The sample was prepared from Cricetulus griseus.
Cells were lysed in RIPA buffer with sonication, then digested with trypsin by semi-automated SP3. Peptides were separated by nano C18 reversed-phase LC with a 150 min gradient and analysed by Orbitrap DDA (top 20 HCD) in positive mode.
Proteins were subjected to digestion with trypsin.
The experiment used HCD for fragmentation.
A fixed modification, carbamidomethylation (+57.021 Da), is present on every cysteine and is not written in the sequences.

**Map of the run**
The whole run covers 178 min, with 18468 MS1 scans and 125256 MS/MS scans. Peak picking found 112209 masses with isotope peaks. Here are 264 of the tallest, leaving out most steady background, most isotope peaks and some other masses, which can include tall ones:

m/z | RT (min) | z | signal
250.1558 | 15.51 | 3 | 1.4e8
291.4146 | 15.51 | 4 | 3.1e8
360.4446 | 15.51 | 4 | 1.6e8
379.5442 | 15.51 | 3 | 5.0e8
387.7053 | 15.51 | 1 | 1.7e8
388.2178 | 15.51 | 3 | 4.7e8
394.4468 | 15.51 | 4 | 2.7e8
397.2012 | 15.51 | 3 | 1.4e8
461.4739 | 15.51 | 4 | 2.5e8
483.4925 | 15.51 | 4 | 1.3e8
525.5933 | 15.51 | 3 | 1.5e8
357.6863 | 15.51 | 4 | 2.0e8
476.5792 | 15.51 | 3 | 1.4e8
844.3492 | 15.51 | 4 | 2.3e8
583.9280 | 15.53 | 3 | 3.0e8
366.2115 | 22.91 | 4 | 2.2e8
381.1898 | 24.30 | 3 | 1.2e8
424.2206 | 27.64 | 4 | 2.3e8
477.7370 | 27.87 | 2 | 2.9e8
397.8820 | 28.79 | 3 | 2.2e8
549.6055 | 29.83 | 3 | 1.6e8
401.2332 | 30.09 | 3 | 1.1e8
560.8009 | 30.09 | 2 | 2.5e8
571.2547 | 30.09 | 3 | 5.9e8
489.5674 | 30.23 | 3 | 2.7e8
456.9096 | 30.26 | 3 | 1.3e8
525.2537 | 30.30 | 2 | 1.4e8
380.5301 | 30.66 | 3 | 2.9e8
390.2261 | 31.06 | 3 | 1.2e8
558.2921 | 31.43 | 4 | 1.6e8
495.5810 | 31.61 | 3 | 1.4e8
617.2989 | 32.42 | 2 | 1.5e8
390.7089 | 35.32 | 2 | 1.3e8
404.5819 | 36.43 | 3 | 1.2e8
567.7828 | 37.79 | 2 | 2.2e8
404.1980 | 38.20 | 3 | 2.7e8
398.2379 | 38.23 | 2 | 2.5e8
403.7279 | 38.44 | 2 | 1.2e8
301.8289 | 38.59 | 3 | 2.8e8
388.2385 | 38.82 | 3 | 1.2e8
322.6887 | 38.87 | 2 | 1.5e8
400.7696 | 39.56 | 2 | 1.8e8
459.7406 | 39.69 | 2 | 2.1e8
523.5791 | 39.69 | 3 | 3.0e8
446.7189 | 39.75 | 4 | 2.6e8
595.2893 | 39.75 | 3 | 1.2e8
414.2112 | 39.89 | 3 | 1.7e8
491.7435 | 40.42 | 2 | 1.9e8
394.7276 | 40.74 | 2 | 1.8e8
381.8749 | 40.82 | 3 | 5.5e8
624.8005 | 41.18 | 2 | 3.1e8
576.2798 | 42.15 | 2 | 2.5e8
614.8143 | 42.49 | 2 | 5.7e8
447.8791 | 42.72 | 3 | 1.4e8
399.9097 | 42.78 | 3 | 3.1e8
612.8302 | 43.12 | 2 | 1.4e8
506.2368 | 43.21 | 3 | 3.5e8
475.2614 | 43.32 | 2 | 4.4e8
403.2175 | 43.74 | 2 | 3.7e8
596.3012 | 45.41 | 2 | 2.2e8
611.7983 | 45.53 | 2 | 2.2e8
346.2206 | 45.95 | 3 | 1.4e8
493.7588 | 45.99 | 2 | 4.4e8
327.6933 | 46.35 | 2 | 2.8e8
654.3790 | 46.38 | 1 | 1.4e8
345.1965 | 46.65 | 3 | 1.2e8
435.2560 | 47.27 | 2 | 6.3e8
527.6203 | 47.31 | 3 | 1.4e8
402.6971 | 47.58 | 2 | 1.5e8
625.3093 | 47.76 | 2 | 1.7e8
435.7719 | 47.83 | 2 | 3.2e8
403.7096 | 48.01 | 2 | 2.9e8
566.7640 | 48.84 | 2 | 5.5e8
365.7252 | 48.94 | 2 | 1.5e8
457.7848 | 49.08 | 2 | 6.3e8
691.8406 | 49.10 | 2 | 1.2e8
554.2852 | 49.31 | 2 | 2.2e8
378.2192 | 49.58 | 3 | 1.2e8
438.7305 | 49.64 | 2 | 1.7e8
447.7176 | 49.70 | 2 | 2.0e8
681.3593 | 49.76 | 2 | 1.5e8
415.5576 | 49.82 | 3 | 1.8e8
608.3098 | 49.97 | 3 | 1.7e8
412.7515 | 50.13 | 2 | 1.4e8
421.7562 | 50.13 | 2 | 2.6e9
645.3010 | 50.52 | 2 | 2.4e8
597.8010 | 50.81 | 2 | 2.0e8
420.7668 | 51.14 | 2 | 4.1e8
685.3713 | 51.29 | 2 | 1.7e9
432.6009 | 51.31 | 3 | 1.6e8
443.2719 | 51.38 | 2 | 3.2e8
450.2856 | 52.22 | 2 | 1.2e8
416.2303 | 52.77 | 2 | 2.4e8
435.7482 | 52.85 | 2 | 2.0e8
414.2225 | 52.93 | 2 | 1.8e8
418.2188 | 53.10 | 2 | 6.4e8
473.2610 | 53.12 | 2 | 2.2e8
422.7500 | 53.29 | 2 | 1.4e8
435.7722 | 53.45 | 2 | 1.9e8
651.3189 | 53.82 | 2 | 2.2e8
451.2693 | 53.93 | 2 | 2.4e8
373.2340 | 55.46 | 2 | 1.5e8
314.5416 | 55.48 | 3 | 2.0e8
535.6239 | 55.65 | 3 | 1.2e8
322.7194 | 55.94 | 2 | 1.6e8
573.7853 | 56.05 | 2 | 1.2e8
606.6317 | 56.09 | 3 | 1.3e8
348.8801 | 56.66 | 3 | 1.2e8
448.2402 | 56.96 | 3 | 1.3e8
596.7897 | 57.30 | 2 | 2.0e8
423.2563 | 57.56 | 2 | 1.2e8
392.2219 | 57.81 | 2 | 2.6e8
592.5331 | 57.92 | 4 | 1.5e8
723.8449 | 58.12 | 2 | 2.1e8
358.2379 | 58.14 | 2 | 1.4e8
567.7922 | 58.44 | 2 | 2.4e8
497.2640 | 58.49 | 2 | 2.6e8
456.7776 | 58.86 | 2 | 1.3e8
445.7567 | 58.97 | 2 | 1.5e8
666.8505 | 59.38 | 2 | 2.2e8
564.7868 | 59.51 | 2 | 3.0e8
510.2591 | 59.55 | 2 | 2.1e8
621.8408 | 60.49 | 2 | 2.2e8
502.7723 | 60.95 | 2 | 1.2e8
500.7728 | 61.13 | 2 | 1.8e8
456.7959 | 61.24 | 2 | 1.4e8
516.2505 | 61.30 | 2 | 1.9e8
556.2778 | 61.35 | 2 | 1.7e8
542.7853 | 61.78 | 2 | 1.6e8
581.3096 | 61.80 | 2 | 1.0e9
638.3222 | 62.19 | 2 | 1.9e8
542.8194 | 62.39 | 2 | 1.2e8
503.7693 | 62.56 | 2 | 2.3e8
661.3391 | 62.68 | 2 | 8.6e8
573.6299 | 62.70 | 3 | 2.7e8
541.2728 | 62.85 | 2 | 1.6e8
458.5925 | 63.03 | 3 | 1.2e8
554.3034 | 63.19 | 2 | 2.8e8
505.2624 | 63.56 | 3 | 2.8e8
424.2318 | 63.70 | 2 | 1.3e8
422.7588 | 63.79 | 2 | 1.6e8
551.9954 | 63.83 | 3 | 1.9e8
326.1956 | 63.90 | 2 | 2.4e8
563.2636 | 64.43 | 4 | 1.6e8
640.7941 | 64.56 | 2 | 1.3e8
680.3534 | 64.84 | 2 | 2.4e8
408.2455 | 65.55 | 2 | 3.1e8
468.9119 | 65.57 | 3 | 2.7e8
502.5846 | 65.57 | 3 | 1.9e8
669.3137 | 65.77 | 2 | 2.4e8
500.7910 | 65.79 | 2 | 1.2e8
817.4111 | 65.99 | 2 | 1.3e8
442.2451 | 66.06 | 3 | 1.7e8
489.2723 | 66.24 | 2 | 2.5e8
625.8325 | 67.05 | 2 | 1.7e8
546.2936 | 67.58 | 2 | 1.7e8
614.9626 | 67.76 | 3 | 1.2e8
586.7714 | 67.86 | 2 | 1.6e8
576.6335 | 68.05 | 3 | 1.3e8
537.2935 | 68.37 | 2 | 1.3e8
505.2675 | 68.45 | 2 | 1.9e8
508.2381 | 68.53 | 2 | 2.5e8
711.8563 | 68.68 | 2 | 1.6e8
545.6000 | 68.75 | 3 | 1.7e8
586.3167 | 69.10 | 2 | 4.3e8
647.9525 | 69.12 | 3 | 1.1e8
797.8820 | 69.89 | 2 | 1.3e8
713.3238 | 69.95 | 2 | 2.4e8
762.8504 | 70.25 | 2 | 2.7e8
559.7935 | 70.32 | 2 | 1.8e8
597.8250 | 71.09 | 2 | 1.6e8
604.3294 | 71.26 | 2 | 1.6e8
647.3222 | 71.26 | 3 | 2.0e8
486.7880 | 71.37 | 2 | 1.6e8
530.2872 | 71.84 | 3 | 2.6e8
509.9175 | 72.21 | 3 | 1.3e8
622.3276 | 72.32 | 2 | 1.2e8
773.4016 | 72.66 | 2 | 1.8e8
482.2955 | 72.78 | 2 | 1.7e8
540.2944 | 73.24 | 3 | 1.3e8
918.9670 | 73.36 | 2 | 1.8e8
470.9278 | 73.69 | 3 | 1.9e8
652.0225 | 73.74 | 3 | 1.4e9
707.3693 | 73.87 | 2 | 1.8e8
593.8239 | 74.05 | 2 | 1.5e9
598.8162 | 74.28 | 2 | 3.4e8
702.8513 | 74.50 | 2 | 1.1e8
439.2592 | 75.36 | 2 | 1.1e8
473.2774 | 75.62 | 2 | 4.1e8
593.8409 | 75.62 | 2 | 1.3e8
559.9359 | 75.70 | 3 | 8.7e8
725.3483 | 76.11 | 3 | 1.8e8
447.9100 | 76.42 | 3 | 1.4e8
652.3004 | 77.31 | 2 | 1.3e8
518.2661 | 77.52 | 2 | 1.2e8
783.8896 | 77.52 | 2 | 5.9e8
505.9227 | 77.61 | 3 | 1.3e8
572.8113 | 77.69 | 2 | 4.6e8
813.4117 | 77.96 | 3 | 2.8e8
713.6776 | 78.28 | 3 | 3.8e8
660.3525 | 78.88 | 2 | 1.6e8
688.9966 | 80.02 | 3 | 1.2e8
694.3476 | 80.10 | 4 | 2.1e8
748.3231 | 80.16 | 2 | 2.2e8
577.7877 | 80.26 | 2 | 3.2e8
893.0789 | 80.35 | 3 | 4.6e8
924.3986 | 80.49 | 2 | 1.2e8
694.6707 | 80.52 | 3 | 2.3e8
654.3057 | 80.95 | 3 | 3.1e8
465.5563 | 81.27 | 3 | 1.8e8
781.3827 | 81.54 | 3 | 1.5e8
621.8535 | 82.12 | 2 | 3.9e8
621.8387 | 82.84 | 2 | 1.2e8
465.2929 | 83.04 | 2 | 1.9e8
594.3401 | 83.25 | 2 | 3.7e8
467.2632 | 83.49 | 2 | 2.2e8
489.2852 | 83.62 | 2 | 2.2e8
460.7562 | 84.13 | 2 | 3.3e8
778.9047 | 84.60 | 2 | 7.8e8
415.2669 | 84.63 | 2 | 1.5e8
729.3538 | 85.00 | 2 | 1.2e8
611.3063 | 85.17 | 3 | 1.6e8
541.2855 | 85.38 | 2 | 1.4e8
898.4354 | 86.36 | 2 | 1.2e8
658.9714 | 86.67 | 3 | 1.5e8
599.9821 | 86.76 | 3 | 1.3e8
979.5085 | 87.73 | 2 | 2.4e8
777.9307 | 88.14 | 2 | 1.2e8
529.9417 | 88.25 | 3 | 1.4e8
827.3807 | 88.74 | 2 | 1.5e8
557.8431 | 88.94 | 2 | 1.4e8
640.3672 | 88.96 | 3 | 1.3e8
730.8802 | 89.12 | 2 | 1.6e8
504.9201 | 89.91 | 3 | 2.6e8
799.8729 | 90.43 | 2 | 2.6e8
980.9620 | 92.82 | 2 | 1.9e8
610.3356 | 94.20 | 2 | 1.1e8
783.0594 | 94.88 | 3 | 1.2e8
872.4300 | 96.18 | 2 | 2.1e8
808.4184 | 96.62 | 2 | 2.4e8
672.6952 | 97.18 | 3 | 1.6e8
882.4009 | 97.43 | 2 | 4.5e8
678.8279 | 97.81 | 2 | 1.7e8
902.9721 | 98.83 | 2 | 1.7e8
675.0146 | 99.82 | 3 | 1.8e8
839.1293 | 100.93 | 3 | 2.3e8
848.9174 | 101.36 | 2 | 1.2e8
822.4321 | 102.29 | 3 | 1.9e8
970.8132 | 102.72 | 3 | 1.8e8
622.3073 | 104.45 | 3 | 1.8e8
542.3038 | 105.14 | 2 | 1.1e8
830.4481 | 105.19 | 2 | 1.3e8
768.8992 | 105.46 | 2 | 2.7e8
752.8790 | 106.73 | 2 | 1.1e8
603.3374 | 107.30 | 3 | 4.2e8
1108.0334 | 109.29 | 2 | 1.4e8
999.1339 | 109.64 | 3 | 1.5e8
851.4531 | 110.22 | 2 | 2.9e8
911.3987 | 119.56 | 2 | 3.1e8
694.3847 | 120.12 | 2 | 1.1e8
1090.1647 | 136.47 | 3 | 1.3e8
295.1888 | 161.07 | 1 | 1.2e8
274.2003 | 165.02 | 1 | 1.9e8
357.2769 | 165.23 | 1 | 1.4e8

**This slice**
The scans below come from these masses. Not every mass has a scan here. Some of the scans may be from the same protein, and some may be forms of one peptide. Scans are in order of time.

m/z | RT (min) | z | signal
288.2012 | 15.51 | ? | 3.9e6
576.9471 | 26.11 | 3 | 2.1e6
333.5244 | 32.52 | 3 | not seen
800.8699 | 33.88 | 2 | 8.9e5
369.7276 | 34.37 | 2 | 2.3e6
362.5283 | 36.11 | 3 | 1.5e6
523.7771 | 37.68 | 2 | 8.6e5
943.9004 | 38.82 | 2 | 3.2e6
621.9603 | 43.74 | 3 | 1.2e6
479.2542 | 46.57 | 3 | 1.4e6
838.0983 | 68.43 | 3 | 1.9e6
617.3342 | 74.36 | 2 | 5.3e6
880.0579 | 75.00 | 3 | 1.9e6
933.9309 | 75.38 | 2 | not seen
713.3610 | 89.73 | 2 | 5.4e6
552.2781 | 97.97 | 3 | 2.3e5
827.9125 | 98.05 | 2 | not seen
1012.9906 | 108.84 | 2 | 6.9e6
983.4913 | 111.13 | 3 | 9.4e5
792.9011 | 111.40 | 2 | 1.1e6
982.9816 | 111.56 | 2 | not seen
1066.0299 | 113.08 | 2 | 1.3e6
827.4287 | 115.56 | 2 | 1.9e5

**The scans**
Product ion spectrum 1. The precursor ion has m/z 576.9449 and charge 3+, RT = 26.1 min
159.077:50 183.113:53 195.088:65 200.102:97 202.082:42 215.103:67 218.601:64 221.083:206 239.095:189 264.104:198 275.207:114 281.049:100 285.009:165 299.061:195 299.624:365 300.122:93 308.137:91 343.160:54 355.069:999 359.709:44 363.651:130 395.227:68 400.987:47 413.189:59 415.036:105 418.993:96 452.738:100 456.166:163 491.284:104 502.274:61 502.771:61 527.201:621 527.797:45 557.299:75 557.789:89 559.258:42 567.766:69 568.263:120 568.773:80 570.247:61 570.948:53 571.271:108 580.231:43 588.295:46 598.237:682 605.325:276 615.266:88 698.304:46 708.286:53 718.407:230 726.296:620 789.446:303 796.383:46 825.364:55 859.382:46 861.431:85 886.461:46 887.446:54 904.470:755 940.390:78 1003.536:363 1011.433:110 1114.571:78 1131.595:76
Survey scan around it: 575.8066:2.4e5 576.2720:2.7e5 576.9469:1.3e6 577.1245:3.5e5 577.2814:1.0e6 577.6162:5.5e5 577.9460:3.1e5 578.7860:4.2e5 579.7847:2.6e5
Best candidate: HGTCAAQVDALNSEKK, 0.99
Source protein: Ribonuclease T2 isoform X1 (Rnaset2, A0A8C2N4F0)
Assignments: 904.470 (y8), 598.237 (b6), 527.201 (b5), 726.296 (b7), 299.624 (b6++), 1003.536 (y9), 789.446 (y7), 605.325 (y5), 718.407 (y6), 264.104 (b5++), 456.166 (b4), 363.651 (b7++), 275.207 (y2), 1011.433 (b10), 571.271 (precursor-NH3+++), 491.284 (y4), 452.738 (y8++), 200.102 (internal-AQ), 557.789 (y10-NH3++), 940.390 (b9), 1114.571 (y10-NH3), 1131.595 (y10), 557.299 (y10-H2O++), 395.227 (y7++), 215.103 (internal-VD), 195.088 (b2), 502.771 (y9++ M+1), 570.247 (a6), 502.274 (y9++), 413.189 (b8++), 825.364 (b8), 887.446 (y8-NH3), 343.160 (internal-QVD), 570.948 (precursor-H2O+++), 708.286 (b7-H2O), 159.077 (internal-GT), 886.461 (y8-H2O), 796.383 (y15++), 698.304 (a7), 588.295 (y5-NH3), 359.709 (y6++), 580.231 (b6-H2O), 202.082 (internal-NS)

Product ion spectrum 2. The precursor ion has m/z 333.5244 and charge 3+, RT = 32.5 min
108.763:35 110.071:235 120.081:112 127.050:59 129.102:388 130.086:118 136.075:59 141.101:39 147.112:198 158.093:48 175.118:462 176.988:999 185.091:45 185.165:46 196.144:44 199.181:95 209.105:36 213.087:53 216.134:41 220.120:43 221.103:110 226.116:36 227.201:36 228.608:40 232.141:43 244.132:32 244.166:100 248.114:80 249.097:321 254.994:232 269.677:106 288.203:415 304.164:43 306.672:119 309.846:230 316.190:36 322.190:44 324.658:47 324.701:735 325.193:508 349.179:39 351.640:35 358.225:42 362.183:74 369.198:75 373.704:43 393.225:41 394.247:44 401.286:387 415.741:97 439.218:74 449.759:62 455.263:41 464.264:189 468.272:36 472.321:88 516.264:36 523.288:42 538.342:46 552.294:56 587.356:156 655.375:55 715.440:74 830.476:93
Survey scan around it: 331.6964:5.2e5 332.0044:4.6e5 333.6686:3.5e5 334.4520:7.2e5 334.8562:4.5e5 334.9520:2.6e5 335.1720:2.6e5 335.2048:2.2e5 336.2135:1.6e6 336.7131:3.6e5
Best candidate: APDKDAILR, 0.99
Source protein: Ubiquitin-associated domain-containing protein 1 (Ubac1, A0A8C2MRM3)
Assignments: 175.118 (y1), 288.203 (y2), 401.286 (y3), 309.846 (y8+++), 464.264 (y8++), 587.356 (y5), 415.741 (y7++), 830.476 (y7), 472.321 (y4), 715.440 (y6), 158.093 (y1-NH3), 358.225 (y6++), 455.263 (y8-H2O++), 141.101 (a2)

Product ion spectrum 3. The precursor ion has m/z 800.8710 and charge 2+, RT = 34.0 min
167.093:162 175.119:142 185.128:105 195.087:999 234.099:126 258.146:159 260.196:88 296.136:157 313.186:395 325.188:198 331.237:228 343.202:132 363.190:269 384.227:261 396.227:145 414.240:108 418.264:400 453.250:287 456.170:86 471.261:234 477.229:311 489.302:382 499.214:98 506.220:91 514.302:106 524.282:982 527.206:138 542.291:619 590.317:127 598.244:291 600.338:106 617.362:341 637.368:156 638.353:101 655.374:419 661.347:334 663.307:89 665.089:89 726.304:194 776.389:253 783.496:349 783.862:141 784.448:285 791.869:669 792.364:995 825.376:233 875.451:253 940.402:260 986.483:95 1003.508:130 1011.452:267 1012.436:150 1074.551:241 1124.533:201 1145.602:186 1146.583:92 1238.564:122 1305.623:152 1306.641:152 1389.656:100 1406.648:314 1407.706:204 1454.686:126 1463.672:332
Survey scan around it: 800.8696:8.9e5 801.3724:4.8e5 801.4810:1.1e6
Compared with scan 1, the neutral mass is about 128.09 Da lighter. Recurring here: scan 1's b2, b4, b5, b6, b7, b8, b9 and b10. Shifted by that mass: scan 1's y4 to 363.190 (y3 here), y5 to 477.229 (y4 here), y6 to 590.317 (y5 here), y7 to 661.347 (y6 here), y8 to 776.389 (y7 here).
Best candidate: HGTCAAQVDALNSEK, 0.99
Source protein: Ribonuclease T2 isoform X1 (Rnaset2, A0A8C2N4F0)
Assignments: 195.087 (b2), 792.364 (precursor-NH3++), 791.869 (precursor-H2O++), 661.347 (y6), 1463.672 (y14), 1406.648 (y13), 477.229 (y4), 598.244 (b6), 363.190 (y3), 1011.452 (b10), 940.402 (b9), 875.451 (y8), 776.389 (y7), 1074.551 (y10), 825.376 (b8), 1124.533 (b11), 726.304 (b7), 1145.602 (y11), 167.093 (a2), 258.146 (y2-H2O), 296.136 (b3), 1305.623 (y12), 527.206 (b5), 1003.508 (y9), 590.317 (y5), 1238.564 (b12), 185.128 (internal-AL), 1389.656 (y13-NH3), 499.214 (a5), 986.483 (y9-NH3), 506.220 (b10++), 663.307 (b13++), 456.170 (b4)

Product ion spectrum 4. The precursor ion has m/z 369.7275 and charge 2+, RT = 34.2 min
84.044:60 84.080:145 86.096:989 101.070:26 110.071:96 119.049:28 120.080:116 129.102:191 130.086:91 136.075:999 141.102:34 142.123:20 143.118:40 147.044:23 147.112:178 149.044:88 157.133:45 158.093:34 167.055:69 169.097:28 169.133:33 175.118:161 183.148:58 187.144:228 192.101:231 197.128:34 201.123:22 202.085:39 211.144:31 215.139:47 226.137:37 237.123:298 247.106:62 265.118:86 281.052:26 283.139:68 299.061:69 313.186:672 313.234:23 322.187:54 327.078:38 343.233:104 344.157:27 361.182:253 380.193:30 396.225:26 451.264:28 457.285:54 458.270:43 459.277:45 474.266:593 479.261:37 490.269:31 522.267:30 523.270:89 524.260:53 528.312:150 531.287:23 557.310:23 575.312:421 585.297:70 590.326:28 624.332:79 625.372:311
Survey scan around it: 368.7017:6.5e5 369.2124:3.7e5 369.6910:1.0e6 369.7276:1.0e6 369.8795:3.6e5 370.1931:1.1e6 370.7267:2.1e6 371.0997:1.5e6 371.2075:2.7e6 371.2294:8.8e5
Best candidate: LPANPVK, 0.95
Source protein: Dipeptidyl peptidase 2 (Dpp7, G3IN86)
Assignments: 86.096 (imm L/I), 313.186 (y6++), 575.312 (b6-NH3), 625.372 (y6), 129.102 (y1-H2O), 147.112 (y1), 528.312 (y5), 84.080 (imm K-NH3), 343.233 (y3), 130.086 (y1-NH3), 283.139 (internal-PAN), 183.148 (a2), 457.285 (y4), 479.261 (internal-PANPV), 211.144 (b2), 380.193 (internal-PANP), 396.225 (b4)

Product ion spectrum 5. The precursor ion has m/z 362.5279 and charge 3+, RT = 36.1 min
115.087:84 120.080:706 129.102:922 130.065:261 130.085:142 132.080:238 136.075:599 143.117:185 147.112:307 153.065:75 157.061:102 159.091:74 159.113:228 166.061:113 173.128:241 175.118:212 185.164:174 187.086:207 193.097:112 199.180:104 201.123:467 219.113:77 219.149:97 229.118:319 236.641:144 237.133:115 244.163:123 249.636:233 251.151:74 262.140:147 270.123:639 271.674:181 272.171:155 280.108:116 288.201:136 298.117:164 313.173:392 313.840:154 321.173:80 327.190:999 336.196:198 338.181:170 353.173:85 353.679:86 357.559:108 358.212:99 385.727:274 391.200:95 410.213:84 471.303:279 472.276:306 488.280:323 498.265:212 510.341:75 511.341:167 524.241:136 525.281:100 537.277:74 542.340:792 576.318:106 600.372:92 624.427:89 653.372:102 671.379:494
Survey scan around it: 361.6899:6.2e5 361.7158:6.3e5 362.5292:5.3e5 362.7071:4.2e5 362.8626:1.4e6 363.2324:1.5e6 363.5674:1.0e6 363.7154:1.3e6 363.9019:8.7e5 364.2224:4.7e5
Best candidate: EWVEAARPK, 0.99
Source protein: Dipeptidyl peptidase 2 (Dpp7, G3IN86)
Assignments: 327.190 (y6-H2O++), 129.102 (y1-H2O), 542.340 (y5), 671.379 (y6), 147.112 (y1), 471.303 (y4), 385.727 (y7++), 336.196 (y6++), 271.674 (y5++), 298.117 (b2-H2O), 130.085 (y1-NH3), 244.163 (y2), 653.372 (y6-H2O), 159.091 (imm W)

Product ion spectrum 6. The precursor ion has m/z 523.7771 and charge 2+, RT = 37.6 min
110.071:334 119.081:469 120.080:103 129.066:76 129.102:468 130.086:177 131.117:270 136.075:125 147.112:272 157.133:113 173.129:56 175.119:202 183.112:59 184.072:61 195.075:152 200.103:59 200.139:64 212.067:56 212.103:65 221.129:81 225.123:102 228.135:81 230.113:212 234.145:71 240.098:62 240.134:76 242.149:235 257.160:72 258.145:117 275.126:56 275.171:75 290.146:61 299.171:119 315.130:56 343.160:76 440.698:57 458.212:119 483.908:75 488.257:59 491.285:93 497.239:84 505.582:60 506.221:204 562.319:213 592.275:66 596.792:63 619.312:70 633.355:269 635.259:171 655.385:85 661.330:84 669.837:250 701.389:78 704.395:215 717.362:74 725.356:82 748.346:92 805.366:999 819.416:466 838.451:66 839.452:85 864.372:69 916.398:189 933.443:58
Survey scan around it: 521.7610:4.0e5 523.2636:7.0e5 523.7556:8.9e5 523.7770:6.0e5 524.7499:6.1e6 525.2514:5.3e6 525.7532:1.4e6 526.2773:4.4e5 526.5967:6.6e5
Best candidate: AGVDAAAGSISK, 0.99
Source protein: Deoxyuridine 5'-triphosphate nucleotidohydrolase (Dut, A0A8C2LUG0)
Assignments: 129.102 (y1-H2O), 819.416 (y9), 147.112 (y1), 633.355 (y7), 704.395 (y8), 562.319 (y6), 130.086 (y1-NH3), 258.145 (internal-GSI), 491.285 (y5), 228.135 (b3), 240.134 (internal-GSI-H2O), 129.066 (b2), 343.160 (b4), 234.145 (y2), 200.139 (a3), 488.257 (y11++), 200.103 (internal-AAG)

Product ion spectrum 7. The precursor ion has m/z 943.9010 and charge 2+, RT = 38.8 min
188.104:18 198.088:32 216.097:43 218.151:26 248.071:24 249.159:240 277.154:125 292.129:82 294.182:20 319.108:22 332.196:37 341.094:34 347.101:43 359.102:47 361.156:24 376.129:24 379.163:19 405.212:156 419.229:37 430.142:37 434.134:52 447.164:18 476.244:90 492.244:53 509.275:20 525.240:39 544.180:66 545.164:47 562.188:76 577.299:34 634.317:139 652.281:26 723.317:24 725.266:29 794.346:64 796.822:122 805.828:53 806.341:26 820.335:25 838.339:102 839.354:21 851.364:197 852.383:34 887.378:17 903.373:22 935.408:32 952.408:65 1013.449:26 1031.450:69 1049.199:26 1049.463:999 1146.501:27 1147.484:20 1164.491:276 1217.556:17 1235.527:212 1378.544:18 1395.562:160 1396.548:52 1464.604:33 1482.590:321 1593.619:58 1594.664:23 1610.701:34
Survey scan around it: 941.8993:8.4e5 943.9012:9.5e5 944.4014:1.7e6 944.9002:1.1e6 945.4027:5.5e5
Best candidate: LYQSCADPTGCGTGSNAK, 0.99
Source protein: Dipeptidyl peptidase 2 (Dpp7, G3IN86)
Assignments: 1049.463 (y11), 1482.590 (y15), 1164.491 (y12), 249.159 (a2), 1235.527 (y13), 851.364 (y9), 1395.562 (y14), 405.212 (b3), 634.317 (y7), 277.154 (b2), 796.822 (y16-H2O++), 838.339 (b7), 476.244 (y5), 292.129 (internal-YQ), 1031.450 (y11-H2O), 952.408 (y10), 794.346 (y8), 1593.619 (y16-NH3), 805.828 (y16++), 492.244 (b4), 434.134 (internal-SCAD), 216.097 (internal-QS), 347.101 (internal-CAD), 525.240 (y11++), 332.196 (y3), 419.229 (y4), 577.299 (y6), 1464.604 (y15-H2O), 198.088 (internal-QS-H2O), 935.408 (b8), 1146.501 (y12-H2O), 652.281 (b5), 218.151 (y2), 820.335 (b7-H2O), 248.071 (internal-SC), 723.317 (b6), 376.129 (internal-QSC), 319.108 (internal-SCA), 1147.484 (y12-NH3), 379.163 (internal-YQS), 1378.544 (y14-NH3), 447.164 (internal-QSCA), 188.104 (internal-QS-CO), 887.378 (y17++)

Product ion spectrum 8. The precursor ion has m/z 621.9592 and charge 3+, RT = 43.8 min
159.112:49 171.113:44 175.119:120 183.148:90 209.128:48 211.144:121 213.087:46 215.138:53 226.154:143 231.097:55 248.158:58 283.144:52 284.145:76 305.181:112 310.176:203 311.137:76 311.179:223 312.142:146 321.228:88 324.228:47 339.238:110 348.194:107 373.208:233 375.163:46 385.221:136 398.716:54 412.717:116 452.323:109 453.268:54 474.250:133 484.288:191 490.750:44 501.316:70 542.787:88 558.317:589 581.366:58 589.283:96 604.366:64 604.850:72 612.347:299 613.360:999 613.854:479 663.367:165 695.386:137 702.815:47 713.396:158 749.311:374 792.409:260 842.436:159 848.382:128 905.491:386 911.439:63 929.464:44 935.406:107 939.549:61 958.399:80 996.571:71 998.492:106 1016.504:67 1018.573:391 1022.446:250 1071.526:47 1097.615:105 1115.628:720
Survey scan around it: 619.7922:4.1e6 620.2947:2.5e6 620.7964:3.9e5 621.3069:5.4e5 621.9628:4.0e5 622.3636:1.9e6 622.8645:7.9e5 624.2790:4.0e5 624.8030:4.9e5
Best candidate: RLDVQTESSVCDTPEK, 0.99
Source protein: Telomere-associated protein RIF1 (Rif1, A0A9J7G6T6)
Assignments: 749.311 (y6), 612.347 (b5), 1022.446 (y9), 373.208 (y3), 484.288 (b4), 842.436 (b7), 713.396 (b6), 695.386 (b6-H2O), 385.221 (b3), 474.250 (y4), 848.382 (y7), 412.717 (b7-H2O++), 348.194 (b6-H2O++), 935.406 (y8), 998.492 (b9-H2O), 589.283 (y5), 1016.504 (b9), 375.163 (y6++), 929.464 (b8)

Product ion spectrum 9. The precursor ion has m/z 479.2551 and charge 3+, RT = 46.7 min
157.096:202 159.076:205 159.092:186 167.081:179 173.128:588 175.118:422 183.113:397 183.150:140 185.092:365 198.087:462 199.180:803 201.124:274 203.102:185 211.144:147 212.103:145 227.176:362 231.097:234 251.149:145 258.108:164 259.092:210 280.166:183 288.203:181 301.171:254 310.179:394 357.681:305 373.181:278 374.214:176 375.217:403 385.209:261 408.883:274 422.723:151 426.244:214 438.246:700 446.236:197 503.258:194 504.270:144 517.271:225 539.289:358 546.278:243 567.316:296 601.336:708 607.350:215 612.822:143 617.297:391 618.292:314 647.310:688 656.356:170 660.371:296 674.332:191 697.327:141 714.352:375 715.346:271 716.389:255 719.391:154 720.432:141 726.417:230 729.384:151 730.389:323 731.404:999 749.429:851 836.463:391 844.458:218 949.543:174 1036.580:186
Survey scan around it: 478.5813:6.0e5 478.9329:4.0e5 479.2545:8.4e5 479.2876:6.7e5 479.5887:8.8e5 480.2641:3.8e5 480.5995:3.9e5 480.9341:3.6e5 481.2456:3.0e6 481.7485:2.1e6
Best candidate: GSASPSLSPLTPGHK, 0.99
Source protein: Telomere-associated protein RIF1 (Rif1, A0A9J7G6T6)
Assignments: 749.429 (y7), 438.246 (y4), 198.087 (b3-H2O), 375.217 (y7++), 836.463 (y8), 539.289 (y5), 567.316 (y11++), 1036.580 (y10), 949.543 (y9)
Probable co-eluting peptide: KIHIDLPNEQAR, charge 3, m/z 478.60; its peaks: 175.118 (y1), 374.214 (y3), 503.258 (y4), 607.350 (b5), 617.297 (y5), 714.352 (y6)

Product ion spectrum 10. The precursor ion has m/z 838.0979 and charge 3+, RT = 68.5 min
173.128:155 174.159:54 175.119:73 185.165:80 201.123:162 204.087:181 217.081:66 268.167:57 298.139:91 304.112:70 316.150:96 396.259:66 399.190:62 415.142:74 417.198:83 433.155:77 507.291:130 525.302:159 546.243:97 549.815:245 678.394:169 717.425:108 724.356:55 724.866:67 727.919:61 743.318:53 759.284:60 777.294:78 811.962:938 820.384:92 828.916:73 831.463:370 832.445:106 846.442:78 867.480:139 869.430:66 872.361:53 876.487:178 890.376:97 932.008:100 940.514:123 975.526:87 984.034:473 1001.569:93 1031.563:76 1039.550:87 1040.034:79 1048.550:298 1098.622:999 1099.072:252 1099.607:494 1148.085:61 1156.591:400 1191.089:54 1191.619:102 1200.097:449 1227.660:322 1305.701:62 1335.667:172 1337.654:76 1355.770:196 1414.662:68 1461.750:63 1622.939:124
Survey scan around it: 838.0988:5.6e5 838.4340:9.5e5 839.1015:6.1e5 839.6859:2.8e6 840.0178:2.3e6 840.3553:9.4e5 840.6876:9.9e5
Best candidate: ISDTESQEPAVKEPGINTTLQVR, 0.99
Source protein: Calcium uptake protein 2, mitochondrial (Micu2, A0A8C2MNG8)
Assignments: 1098.622 (y10), 811.962 (y15++), 984.034 (y18++), 1200.097 (y22++), 1156.591 (y21++), 831.463 (y7), 1227.660 (y11), 1048.550 (y19++), 1099.072 (y20++), 549.815 (y10++), 1355.770 (y12), 876.487 (y16++), 678.394 (y12++), 201.123 (b2), 525.302 (internal-PAVKE), 173.128 (a2), 867.480 (y16-H2O++), 1622.939 (y15), 940.514 (y17++), 717.425 (y6), 932.008 (y17-NH3++), 546.243 (b5), 890.376 (b8), 316.150 (b3), 1001.569 (y9), 298.139 (b3-H2O), 1039.550 (y19-H2O++), 975.526 (y18-NH3++), 417.198 (b4), 1040.034 (y19-NH3++), 433.155 (internal-SDTE), 175.119 (y1), 304.112 (internal-SDT), 1414.662 (b13), 217.081 (internal-DT), 396.259 (internal-PAVK), 399.190 (b4-H2O), 727.919 (y13++), 1148.085 (y21-NH3++), 268.167 (internal-PAV), 1191.089 (y22-H2O++), 743.318 (b7-H2O), 872.361 (b8-H2O)

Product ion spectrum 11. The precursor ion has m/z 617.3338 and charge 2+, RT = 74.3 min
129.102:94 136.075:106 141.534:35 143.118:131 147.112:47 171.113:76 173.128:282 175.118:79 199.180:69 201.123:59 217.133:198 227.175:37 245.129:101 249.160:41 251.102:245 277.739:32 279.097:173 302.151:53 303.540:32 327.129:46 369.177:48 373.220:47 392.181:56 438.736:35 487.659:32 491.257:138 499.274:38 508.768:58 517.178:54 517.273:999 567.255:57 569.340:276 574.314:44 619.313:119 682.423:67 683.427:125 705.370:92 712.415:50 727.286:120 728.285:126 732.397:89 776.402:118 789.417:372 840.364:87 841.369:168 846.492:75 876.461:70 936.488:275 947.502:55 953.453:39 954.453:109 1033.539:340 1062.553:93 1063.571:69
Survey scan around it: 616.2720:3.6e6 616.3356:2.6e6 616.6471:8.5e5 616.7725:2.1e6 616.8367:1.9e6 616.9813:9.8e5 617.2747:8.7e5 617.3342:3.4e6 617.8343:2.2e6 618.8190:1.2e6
Best candidate: SLPFGLQSTQR, 0.99
Source protein: Dipeptidyl peptidase 2 (Dpp7, G3IN86)
Assignments: 517.273 (y9++), 789.417 (y7), 1033.539 (y9), 173.128 (a2), 936.488 (y8), 217.133 (internal-PF-CO), 491.257 (y4), 143.118 (internal-GL-CO), 619.313 (y5), 245.129 (internal-PF), 732.397 (y6), 175.118 (y1), 171.113 (internal-GL), 201.123 (b2), 302.151 (internal-PFG)

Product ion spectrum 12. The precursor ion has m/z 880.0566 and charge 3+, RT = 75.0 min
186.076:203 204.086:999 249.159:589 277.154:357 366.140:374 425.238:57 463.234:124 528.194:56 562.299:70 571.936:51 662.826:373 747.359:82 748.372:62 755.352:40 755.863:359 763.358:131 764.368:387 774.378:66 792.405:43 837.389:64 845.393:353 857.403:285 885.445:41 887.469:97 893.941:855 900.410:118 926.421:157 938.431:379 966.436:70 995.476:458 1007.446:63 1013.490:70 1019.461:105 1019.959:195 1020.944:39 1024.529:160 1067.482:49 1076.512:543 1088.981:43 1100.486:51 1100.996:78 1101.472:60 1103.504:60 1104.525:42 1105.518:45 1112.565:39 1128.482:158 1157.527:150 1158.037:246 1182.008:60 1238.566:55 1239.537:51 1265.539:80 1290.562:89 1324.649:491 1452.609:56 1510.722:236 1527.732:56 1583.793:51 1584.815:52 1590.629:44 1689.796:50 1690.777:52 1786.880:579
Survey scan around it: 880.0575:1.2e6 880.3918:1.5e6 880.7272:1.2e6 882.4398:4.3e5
Best candidate: IYWPDVIHPSSN[Glycan:HexNAc2Hex4]R, 0.90
Source protein: Ribonuclease T2 isoform X1 (Rnaset2, A0A8C2N4F0)
Assignments: 204.086 (HexNAc oxonium), 893.941 (Y1++), 249.159 (a2), 1786.880 (Y1), 1076.512 (Y3++), 995.476 (Y2++), 366.140 (HexHexNAc oxonium), 277.154 (b2), 1158.037 (Y4++ M+1), 186.076 (HexNAc-H2O oxonium), 1024.529 (b8), 1157.527 (Y4++), 463.234 (b3), 887.469 (b7), 562.299 (internal-PDVIH), 774.378 (b6), 425.238 (internal-PDVI), 528.194 (Hex2HexNAc oxonium), 1238.566 (Y5++), 1583.793 (Y0), 792.405 (y7-H2O), 1104.525 (y10-NH3)

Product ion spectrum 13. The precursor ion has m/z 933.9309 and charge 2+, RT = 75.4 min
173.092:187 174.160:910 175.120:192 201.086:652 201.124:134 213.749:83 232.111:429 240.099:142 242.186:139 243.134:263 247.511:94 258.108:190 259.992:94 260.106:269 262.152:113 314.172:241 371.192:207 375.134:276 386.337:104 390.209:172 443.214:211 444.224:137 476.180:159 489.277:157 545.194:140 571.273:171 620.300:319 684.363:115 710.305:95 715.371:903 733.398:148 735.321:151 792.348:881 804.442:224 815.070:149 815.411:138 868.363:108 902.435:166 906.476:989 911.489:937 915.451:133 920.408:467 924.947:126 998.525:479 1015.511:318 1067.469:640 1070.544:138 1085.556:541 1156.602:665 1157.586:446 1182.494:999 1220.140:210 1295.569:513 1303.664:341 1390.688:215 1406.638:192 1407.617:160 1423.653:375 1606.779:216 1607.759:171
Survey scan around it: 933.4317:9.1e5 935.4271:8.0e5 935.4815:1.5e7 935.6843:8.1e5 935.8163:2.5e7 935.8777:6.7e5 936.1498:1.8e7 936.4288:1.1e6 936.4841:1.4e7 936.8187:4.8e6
Best candidate: CVDTSFASSPVPESNLR as its M+1 isotope, 0.99
Source protein: Telomere-associated protein RIF1 (Rif1, A0A9J7G6T6)
Assignments: 911.489 (y8), 715.371 (y6), 1156.602 (y11), 1085.556 (y10), 998.525 (y9), 232.111 (a2), 1303.664 (y12), 375.134 (b3), 260.106 (b2), 1606.779 (y15), 1390.688 (y13), 371.192 (internal-SSPV), 175.120 (y1), 476.180 (b4), 489.277 (y4), 545.194 (b5-H2O)

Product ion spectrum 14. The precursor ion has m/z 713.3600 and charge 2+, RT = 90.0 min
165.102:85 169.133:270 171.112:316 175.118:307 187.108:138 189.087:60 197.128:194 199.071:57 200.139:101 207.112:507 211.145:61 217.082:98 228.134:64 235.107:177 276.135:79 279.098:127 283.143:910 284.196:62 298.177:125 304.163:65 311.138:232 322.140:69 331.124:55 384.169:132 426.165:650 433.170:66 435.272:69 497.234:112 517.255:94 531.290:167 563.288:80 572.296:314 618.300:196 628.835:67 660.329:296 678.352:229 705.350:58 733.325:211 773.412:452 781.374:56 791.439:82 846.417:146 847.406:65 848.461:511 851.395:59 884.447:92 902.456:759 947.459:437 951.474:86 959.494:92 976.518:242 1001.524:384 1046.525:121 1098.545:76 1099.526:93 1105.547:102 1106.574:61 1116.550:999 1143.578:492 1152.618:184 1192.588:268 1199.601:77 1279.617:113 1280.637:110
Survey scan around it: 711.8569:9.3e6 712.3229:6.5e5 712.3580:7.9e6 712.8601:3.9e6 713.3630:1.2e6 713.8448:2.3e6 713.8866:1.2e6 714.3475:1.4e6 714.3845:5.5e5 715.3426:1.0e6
Best candidate: not identified

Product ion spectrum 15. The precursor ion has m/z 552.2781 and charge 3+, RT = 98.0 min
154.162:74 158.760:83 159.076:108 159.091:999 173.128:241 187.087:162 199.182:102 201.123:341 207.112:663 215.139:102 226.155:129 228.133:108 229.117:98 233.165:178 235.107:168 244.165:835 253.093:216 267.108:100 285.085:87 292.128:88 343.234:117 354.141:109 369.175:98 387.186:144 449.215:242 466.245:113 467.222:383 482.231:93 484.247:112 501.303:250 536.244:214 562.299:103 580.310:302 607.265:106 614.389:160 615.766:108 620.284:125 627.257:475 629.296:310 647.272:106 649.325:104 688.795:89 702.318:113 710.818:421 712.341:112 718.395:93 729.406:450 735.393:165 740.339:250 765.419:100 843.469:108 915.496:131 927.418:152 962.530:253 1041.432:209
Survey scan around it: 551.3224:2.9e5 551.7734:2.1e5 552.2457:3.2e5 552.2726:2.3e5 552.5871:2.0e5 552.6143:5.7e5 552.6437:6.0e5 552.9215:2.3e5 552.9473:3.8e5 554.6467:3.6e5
Best candidate: DHTICLWDISAVPK, 0.99
Source protein: Histone-binding protein RBBP4 isoform X2 (Rbbp4, A0A8C2MZG6)
Assignments: 159.091 (imm W), 244.165 (y2), 627.257 (b5), 729.406 (y7), 467.222 (b4), 201.123 (internal-IS), 501.303 (y5), 740.339 (b6), 449.215 (b4-H2O), 173.128 (internal-IS-CO), 253.093 (b2), 1041.432 (b8), 614.389 (y6), 387.186 (internal-DISA), 915.496 (y8), 226.155 (y2-H2O), 343.234 (y3), 712.341 (a6), 354.141 (b3), 159.076 (internal-SA), 215.139 (internal-TI), 229.117 (internal-DI)

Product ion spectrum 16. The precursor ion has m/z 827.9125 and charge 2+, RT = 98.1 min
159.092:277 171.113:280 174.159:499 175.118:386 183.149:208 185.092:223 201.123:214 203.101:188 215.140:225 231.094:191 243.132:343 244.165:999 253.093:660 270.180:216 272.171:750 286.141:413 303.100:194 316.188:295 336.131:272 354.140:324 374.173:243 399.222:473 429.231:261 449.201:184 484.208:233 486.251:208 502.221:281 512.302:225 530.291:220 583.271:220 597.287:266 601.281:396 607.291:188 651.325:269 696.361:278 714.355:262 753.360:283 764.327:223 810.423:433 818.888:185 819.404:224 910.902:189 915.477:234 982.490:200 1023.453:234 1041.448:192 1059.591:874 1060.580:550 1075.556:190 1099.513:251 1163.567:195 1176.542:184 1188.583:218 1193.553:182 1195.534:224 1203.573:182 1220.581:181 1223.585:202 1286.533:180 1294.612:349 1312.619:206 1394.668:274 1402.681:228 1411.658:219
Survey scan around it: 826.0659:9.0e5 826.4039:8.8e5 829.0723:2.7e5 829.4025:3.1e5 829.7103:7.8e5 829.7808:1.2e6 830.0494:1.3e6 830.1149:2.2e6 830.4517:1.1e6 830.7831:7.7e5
Best candidate: DHTICLWDISAVPK, 0.30 or none of these, 0.70
Source protein: Histone-binding protein RBBP4 isoform X2 (Rbbp4, A0A8C2MZG6), if the peptide is right
Assignments: 244.165 (y2), 253.093 (b2), 1294.612 (b11-H2O), 354.140 (b3), 159.092 (imm W), 336.131 (b3-H2O), 915.477 (y8), 1023.453 (b8-H2O), 819.404 (precursor-NH3++), 1411.658 (b12), 1312.619 (b11), 1041.448 (b8)

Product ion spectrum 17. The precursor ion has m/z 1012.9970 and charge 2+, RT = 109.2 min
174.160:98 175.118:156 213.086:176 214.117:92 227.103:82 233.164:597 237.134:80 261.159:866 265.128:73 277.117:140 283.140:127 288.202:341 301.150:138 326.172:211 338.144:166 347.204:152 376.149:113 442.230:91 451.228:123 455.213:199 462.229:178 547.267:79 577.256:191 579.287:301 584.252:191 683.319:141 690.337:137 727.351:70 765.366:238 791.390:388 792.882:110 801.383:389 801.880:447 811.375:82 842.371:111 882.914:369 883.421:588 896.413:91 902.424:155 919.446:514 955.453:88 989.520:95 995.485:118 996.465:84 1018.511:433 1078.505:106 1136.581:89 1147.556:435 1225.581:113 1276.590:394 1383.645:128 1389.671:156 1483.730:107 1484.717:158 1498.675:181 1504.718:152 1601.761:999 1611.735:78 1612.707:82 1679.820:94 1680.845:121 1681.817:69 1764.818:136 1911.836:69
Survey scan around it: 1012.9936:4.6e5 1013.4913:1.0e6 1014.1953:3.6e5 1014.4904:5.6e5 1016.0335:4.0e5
Best candidate: IFYPDLEEVQTLDDTAR, 0.90
Source protein: Deoxyuridine 5'-triphosphate nucleotidohydrolase (Dut, A0A8C2LUG0)
Assignments: 1601.761 (y14), 261.159 (b2), 233.164 (a2), 883.421 (y15++ M+1), 919.446 (y8), 801.880 (y14++ M+1), 1147.556 (y10), 1018.511 (y9), 1276.590 (y11), 801.383 (y14++), 791.390 (y7), 882.914 (y15++), 326.172 (internal-PDL), 455.213 (internal-PDLE), 577.256 (y5), 584.252 (internal-PDLEE), 462.229 (y4), 213.086 (internal-PD), 175.118 (y1), 1389.671 (y12), 902.424 (y8-NH3), 1504.718 (y13), 347.204 (y3), 683.319 (internal-PDLEEV), 690.337 (y6), 1764.818 (y15), 376.149 (internal-YPD)

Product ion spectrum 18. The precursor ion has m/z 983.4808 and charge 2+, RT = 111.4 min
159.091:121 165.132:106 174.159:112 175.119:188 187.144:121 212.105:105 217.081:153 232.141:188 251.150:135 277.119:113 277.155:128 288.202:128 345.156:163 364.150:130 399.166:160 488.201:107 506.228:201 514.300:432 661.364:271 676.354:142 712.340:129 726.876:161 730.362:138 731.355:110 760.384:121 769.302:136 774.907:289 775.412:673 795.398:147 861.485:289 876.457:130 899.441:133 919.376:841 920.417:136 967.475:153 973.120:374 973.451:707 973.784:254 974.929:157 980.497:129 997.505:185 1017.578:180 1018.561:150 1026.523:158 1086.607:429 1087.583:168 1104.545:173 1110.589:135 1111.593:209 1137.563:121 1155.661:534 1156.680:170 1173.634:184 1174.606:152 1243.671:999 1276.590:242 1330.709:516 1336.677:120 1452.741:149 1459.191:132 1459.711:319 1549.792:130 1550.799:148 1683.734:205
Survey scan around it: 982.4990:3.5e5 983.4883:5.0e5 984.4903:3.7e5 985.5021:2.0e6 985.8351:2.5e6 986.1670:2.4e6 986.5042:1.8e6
Best candidate: AASEFESPEGVSLFPELR as its M+1 isotope, 0.99
Source protein: Calsyntenin-1 (Clstn1, A0A9J7F8X4)
Assignments: 1243.671 (y11), 1330.709 (y12), 514.300 (y4), 861.485 (y7), 661.364 (y5), 506.228 (b5), 175.119 (y1), 1017.578 (y9), 795.398 (y14-NH3++), 730.362 (y13++), 364.150 (internal-SEF), 288.202 (y2), 212.105 (b3-H2O)

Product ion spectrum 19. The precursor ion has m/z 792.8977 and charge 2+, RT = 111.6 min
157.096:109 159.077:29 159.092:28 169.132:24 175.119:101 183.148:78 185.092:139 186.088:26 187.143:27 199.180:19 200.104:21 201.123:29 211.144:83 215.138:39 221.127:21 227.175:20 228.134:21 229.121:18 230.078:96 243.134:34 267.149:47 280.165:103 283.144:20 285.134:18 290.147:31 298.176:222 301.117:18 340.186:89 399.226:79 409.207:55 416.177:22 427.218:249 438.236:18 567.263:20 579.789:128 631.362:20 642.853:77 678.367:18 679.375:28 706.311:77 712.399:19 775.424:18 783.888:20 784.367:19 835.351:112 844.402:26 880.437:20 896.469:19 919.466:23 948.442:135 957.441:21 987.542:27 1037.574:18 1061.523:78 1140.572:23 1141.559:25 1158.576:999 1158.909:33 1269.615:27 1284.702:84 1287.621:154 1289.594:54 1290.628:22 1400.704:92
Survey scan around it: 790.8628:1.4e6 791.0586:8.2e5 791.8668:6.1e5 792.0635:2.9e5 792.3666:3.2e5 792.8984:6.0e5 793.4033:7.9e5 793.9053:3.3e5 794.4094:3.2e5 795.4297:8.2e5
Best candidate: SPLEPLLETWEDR, 0.99
Source protein: Telomere-associated protein RIF1 (Rif1, A0A9J7G6T6)
Assignments: 1158.576 (y9), 427.218 (b4), 298.176 (b3), 1287.621 (y10), 185.092 (b2), 948.442 (y7), 579.789 (y9++), 835.351 (y6), 157.096 (a2), 280.165 (b3-H2O), 175.119 (y1), 1400.704 (y11), 340.186 (internal-PLE), 211.144 (internal-PL), 399.226 (a4), 183.148 (internal-PL-CO), 1061.523 (y8), 706.311 (y5), 409.207 (b4-H2O), 215.138 (internal-LE-CO), 243.134 (internal-LE), 290.147 (y2), 159.092 (imm W), 1269.615 (y10-H2O), 1141.559 (y9-NH3), 1140.572 (y9-H2O), 783.888 (precursor-H2O++), 227.175 (internal-LL), 199.180 (internal-LL-CO)

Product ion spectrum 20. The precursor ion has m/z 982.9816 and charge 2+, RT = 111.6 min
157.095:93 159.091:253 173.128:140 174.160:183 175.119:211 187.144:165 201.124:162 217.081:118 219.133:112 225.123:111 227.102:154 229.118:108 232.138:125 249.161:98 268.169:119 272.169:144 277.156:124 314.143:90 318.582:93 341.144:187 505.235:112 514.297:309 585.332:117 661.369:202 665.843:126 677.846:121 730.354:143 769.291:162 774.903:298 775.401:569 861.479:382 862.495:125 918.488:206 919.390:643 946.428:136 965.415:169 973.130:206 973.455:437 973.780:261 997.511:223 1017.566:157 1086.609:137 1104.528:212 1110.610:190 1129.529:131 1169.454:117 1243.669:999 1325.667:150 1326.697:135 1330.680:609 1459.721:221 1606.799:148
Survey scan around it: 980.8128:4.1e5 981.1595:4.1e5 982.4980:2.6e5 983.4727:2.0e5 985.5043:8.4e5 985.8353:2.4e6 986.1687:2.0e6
Best candidate: AASEFESPEGVSLFPELR, 0.99
Source protein: Calsyntenin-1 (Clstn1, A0A9J7F8X4)
Assignments: 1243.669 (y11), 1330.680 (y12), 861.479 (y7), 514.297 (y4), 1459.721 (y13), 175.119 (y1), 661.369 (y5), 341.144 (b4-H2O), 1017.566 (y9), 1606.799 (y14), 665.843 (y12++)

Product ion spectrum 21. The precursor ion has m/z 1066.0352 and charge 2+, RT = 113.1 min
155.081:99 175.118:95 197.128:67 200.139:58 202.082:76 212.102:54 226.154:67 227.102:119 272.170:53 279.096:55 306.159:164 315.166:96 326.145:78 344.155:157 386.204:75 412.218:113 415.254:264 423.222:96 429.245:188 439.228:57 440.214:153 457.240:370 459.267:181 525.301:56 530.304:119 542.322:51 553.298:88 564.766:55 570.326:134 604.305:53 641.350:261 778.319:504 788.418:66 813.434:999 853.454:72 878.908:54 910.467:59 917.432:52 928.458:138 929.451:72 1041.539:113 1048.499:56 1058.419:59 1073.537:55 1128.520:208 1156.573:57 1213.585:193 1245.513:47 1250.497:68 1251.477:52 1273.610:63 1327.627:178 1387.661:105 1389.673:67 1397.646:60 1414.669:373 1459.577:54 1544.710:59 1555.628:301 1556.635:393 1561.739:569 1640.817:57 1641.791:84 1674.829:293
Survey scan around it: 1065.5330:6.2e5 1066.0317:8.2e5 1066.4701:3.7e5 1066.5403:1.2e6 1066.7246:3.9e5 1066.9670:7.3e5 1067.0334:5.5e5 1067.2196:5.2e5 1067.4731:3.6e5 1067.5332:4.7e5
Best candidate: AASNIIFSNGDLDPWAGGGIR, 0.90
Source protein: Dipeptidyl peptidase 2 (Dpp7, G3IN86)
Assignments: 813.434 (y8), 1561.739 (y15), 1414.669 (y14), 457.240 (b5), 1674.829 (y16), 1213.585 (y12), 429.245 (a5), 459.267 (y5), 1327.627 (y13), 344.155 (b4), 440.214 (b5-NH3), 928.458 (y9), 570.326 (b6), 530.304 (y6), 1041.539 (y10), 315.166 (internal-SNI), 175.118 (y1), 553.298 (b6-NH3), 326.145 (b4-H2O), 202.082 (internal-SN), 386.204 (internal-ASNI), 1397.646 (b14-H2O), 910.467 (y9-H2O), 1544.710 (y15-NH3), 439.228 (b5-H2O), 1156.573 (y11), 212.102 (b3-H2O)

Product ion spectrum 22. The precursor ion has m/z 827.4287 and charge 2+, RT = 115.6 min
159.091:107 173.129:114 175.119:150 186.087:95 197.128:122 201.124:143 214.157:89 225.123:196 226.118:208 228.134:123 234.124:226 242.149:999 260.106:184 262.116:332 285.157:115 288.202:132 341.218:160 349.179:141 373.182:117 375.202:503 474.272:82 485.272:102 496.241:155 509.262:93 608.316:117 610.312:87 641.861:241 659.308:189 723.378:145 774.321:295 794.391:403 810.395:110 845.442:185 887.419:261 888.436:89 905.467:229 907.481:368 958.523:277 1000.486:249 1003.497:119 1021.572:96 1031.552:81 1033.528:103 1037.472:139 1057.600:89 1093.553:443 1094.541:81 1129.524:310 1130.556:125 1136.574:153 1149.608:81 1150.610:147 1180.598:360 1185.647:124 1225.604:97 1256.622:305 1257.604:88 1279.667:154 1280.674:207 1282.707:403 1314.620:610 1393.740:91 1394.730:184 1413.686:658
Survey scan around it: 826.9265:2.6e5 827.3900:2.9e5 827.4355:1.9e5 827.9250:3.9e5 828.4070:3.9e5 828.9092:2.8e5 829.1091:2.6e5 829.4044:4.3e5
Best candidate: NFLVFQGAVESIAMK, 0.60 or none of these, 0.40
Source protein: Structural maintenance of chromosomes protein (Smc1a, G3H7U2), if the peptide is right
Assignments: 375.202 (b3), 1180.598 (y11), 262.116 (b2), 958.523 (b9-H2O), 905.467 (y9), 234.124 (a2), 1280.674 (y12 M+1), 1279.667 (y12), 1033.528 (y10), 888.436 (y9-NH3), 474.272 (b4)

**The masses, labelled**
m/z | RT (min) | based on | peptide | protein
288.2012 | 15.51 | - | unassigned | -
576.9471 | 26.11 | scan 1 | HGTCAAQVDALNSEKK | Rnaset2
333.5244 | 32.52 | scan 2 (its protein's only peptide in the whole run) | APDKDAILR | Ubac1 (rests on one peptide)
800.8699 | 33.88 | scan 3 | HGTCAAQVDALNSEK | Rnaset2
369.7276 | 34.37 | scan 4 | LPANPVK | Dpp7
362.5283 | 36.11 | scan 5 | EWVEAARPK | Dpp7
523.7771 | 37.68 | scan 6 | AGVDAAAGSISK | Dut
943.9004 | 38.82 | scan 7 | LYQSCADPTGCGTGSNAK | Dpp7
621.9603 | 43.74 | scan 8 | RLDVQTESSVCDTPEK | Rif1
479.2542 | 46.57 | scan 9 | GSASPSLSPLTPGHK | Rif1
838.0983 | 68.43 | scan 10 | ISDTESQEPAVKEPGINTTLQVR | Micu2
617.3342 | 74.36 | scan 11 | SLPFGLQSTQR | Dpp7
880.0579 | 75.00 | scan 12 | IYWPDVIHPSSN[Glycan:HexNAc2Hex4]R | Rnaset2
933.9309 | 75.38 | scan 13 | CVDTSFASSPVPESNLR as its M+1 isotope | Rif1
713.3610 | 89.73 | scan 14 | unassigned | -
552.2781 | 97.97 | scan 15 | DHTICLWDISAVPK | Rbbp4
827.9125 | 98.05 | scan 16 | DHTICLWDISAVPK (only a guess) | Rbbp4, if the peptide is right
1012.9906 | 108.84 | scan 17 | IFYPDLEEVQTLDDTAR | Dut
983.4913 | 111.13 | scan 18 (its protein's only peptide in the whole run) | AASEFESPEGVSLFPELR as its M+1 isotope | Clstn1 (rests on one peptide)
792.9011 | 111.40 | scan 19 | SPLEPLLETWEDR | Rif1
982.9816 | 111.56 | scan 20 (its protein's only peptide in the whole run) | AASEFESPEGVSLFPELR | Clstn1 (rests on one peptide)
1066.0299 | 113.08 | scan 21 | AASNIIFSNGDLDPWAGGGIR | Dpp7
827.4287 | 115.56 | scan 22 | NFLVFQGAVESIAMK (uncertain) | Smc1a, if the peptide is right

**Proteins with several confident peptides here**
- Scans 1, 3 and 12: 3 peptides of Ribonuclease T2 isoform X1 (Rnaset2, A0A8C2N4F0). These scans cover residues 99-111 and 122-137 of its 259 residues.
- Scans 4, 5, 7, 11 and 21: 5 peptides of Dipeptidyl peptidase 2 (Dpp7, G3IN86). These scans cover residues 123-133, 294-300, 338-355, 416-436 and 481-489 of its 506 residues.
- Scans 6 and 17: 2 peptides of Deoxyuridine 5'-triphosphate nucleotidohydrolase (Dut, A0A8C2LUG0). These scans cover residues 44-55 and 176-192 of its 203 residues.
- Scans 8, 9, 13 and 19: 4 peptides of Telomere-associated protein RIF1 (Rif1, A0A9J7G6T6). These scans cover residues 7-19, 384-398, 1640-1656 and 2017-2032 of its 2429 residues.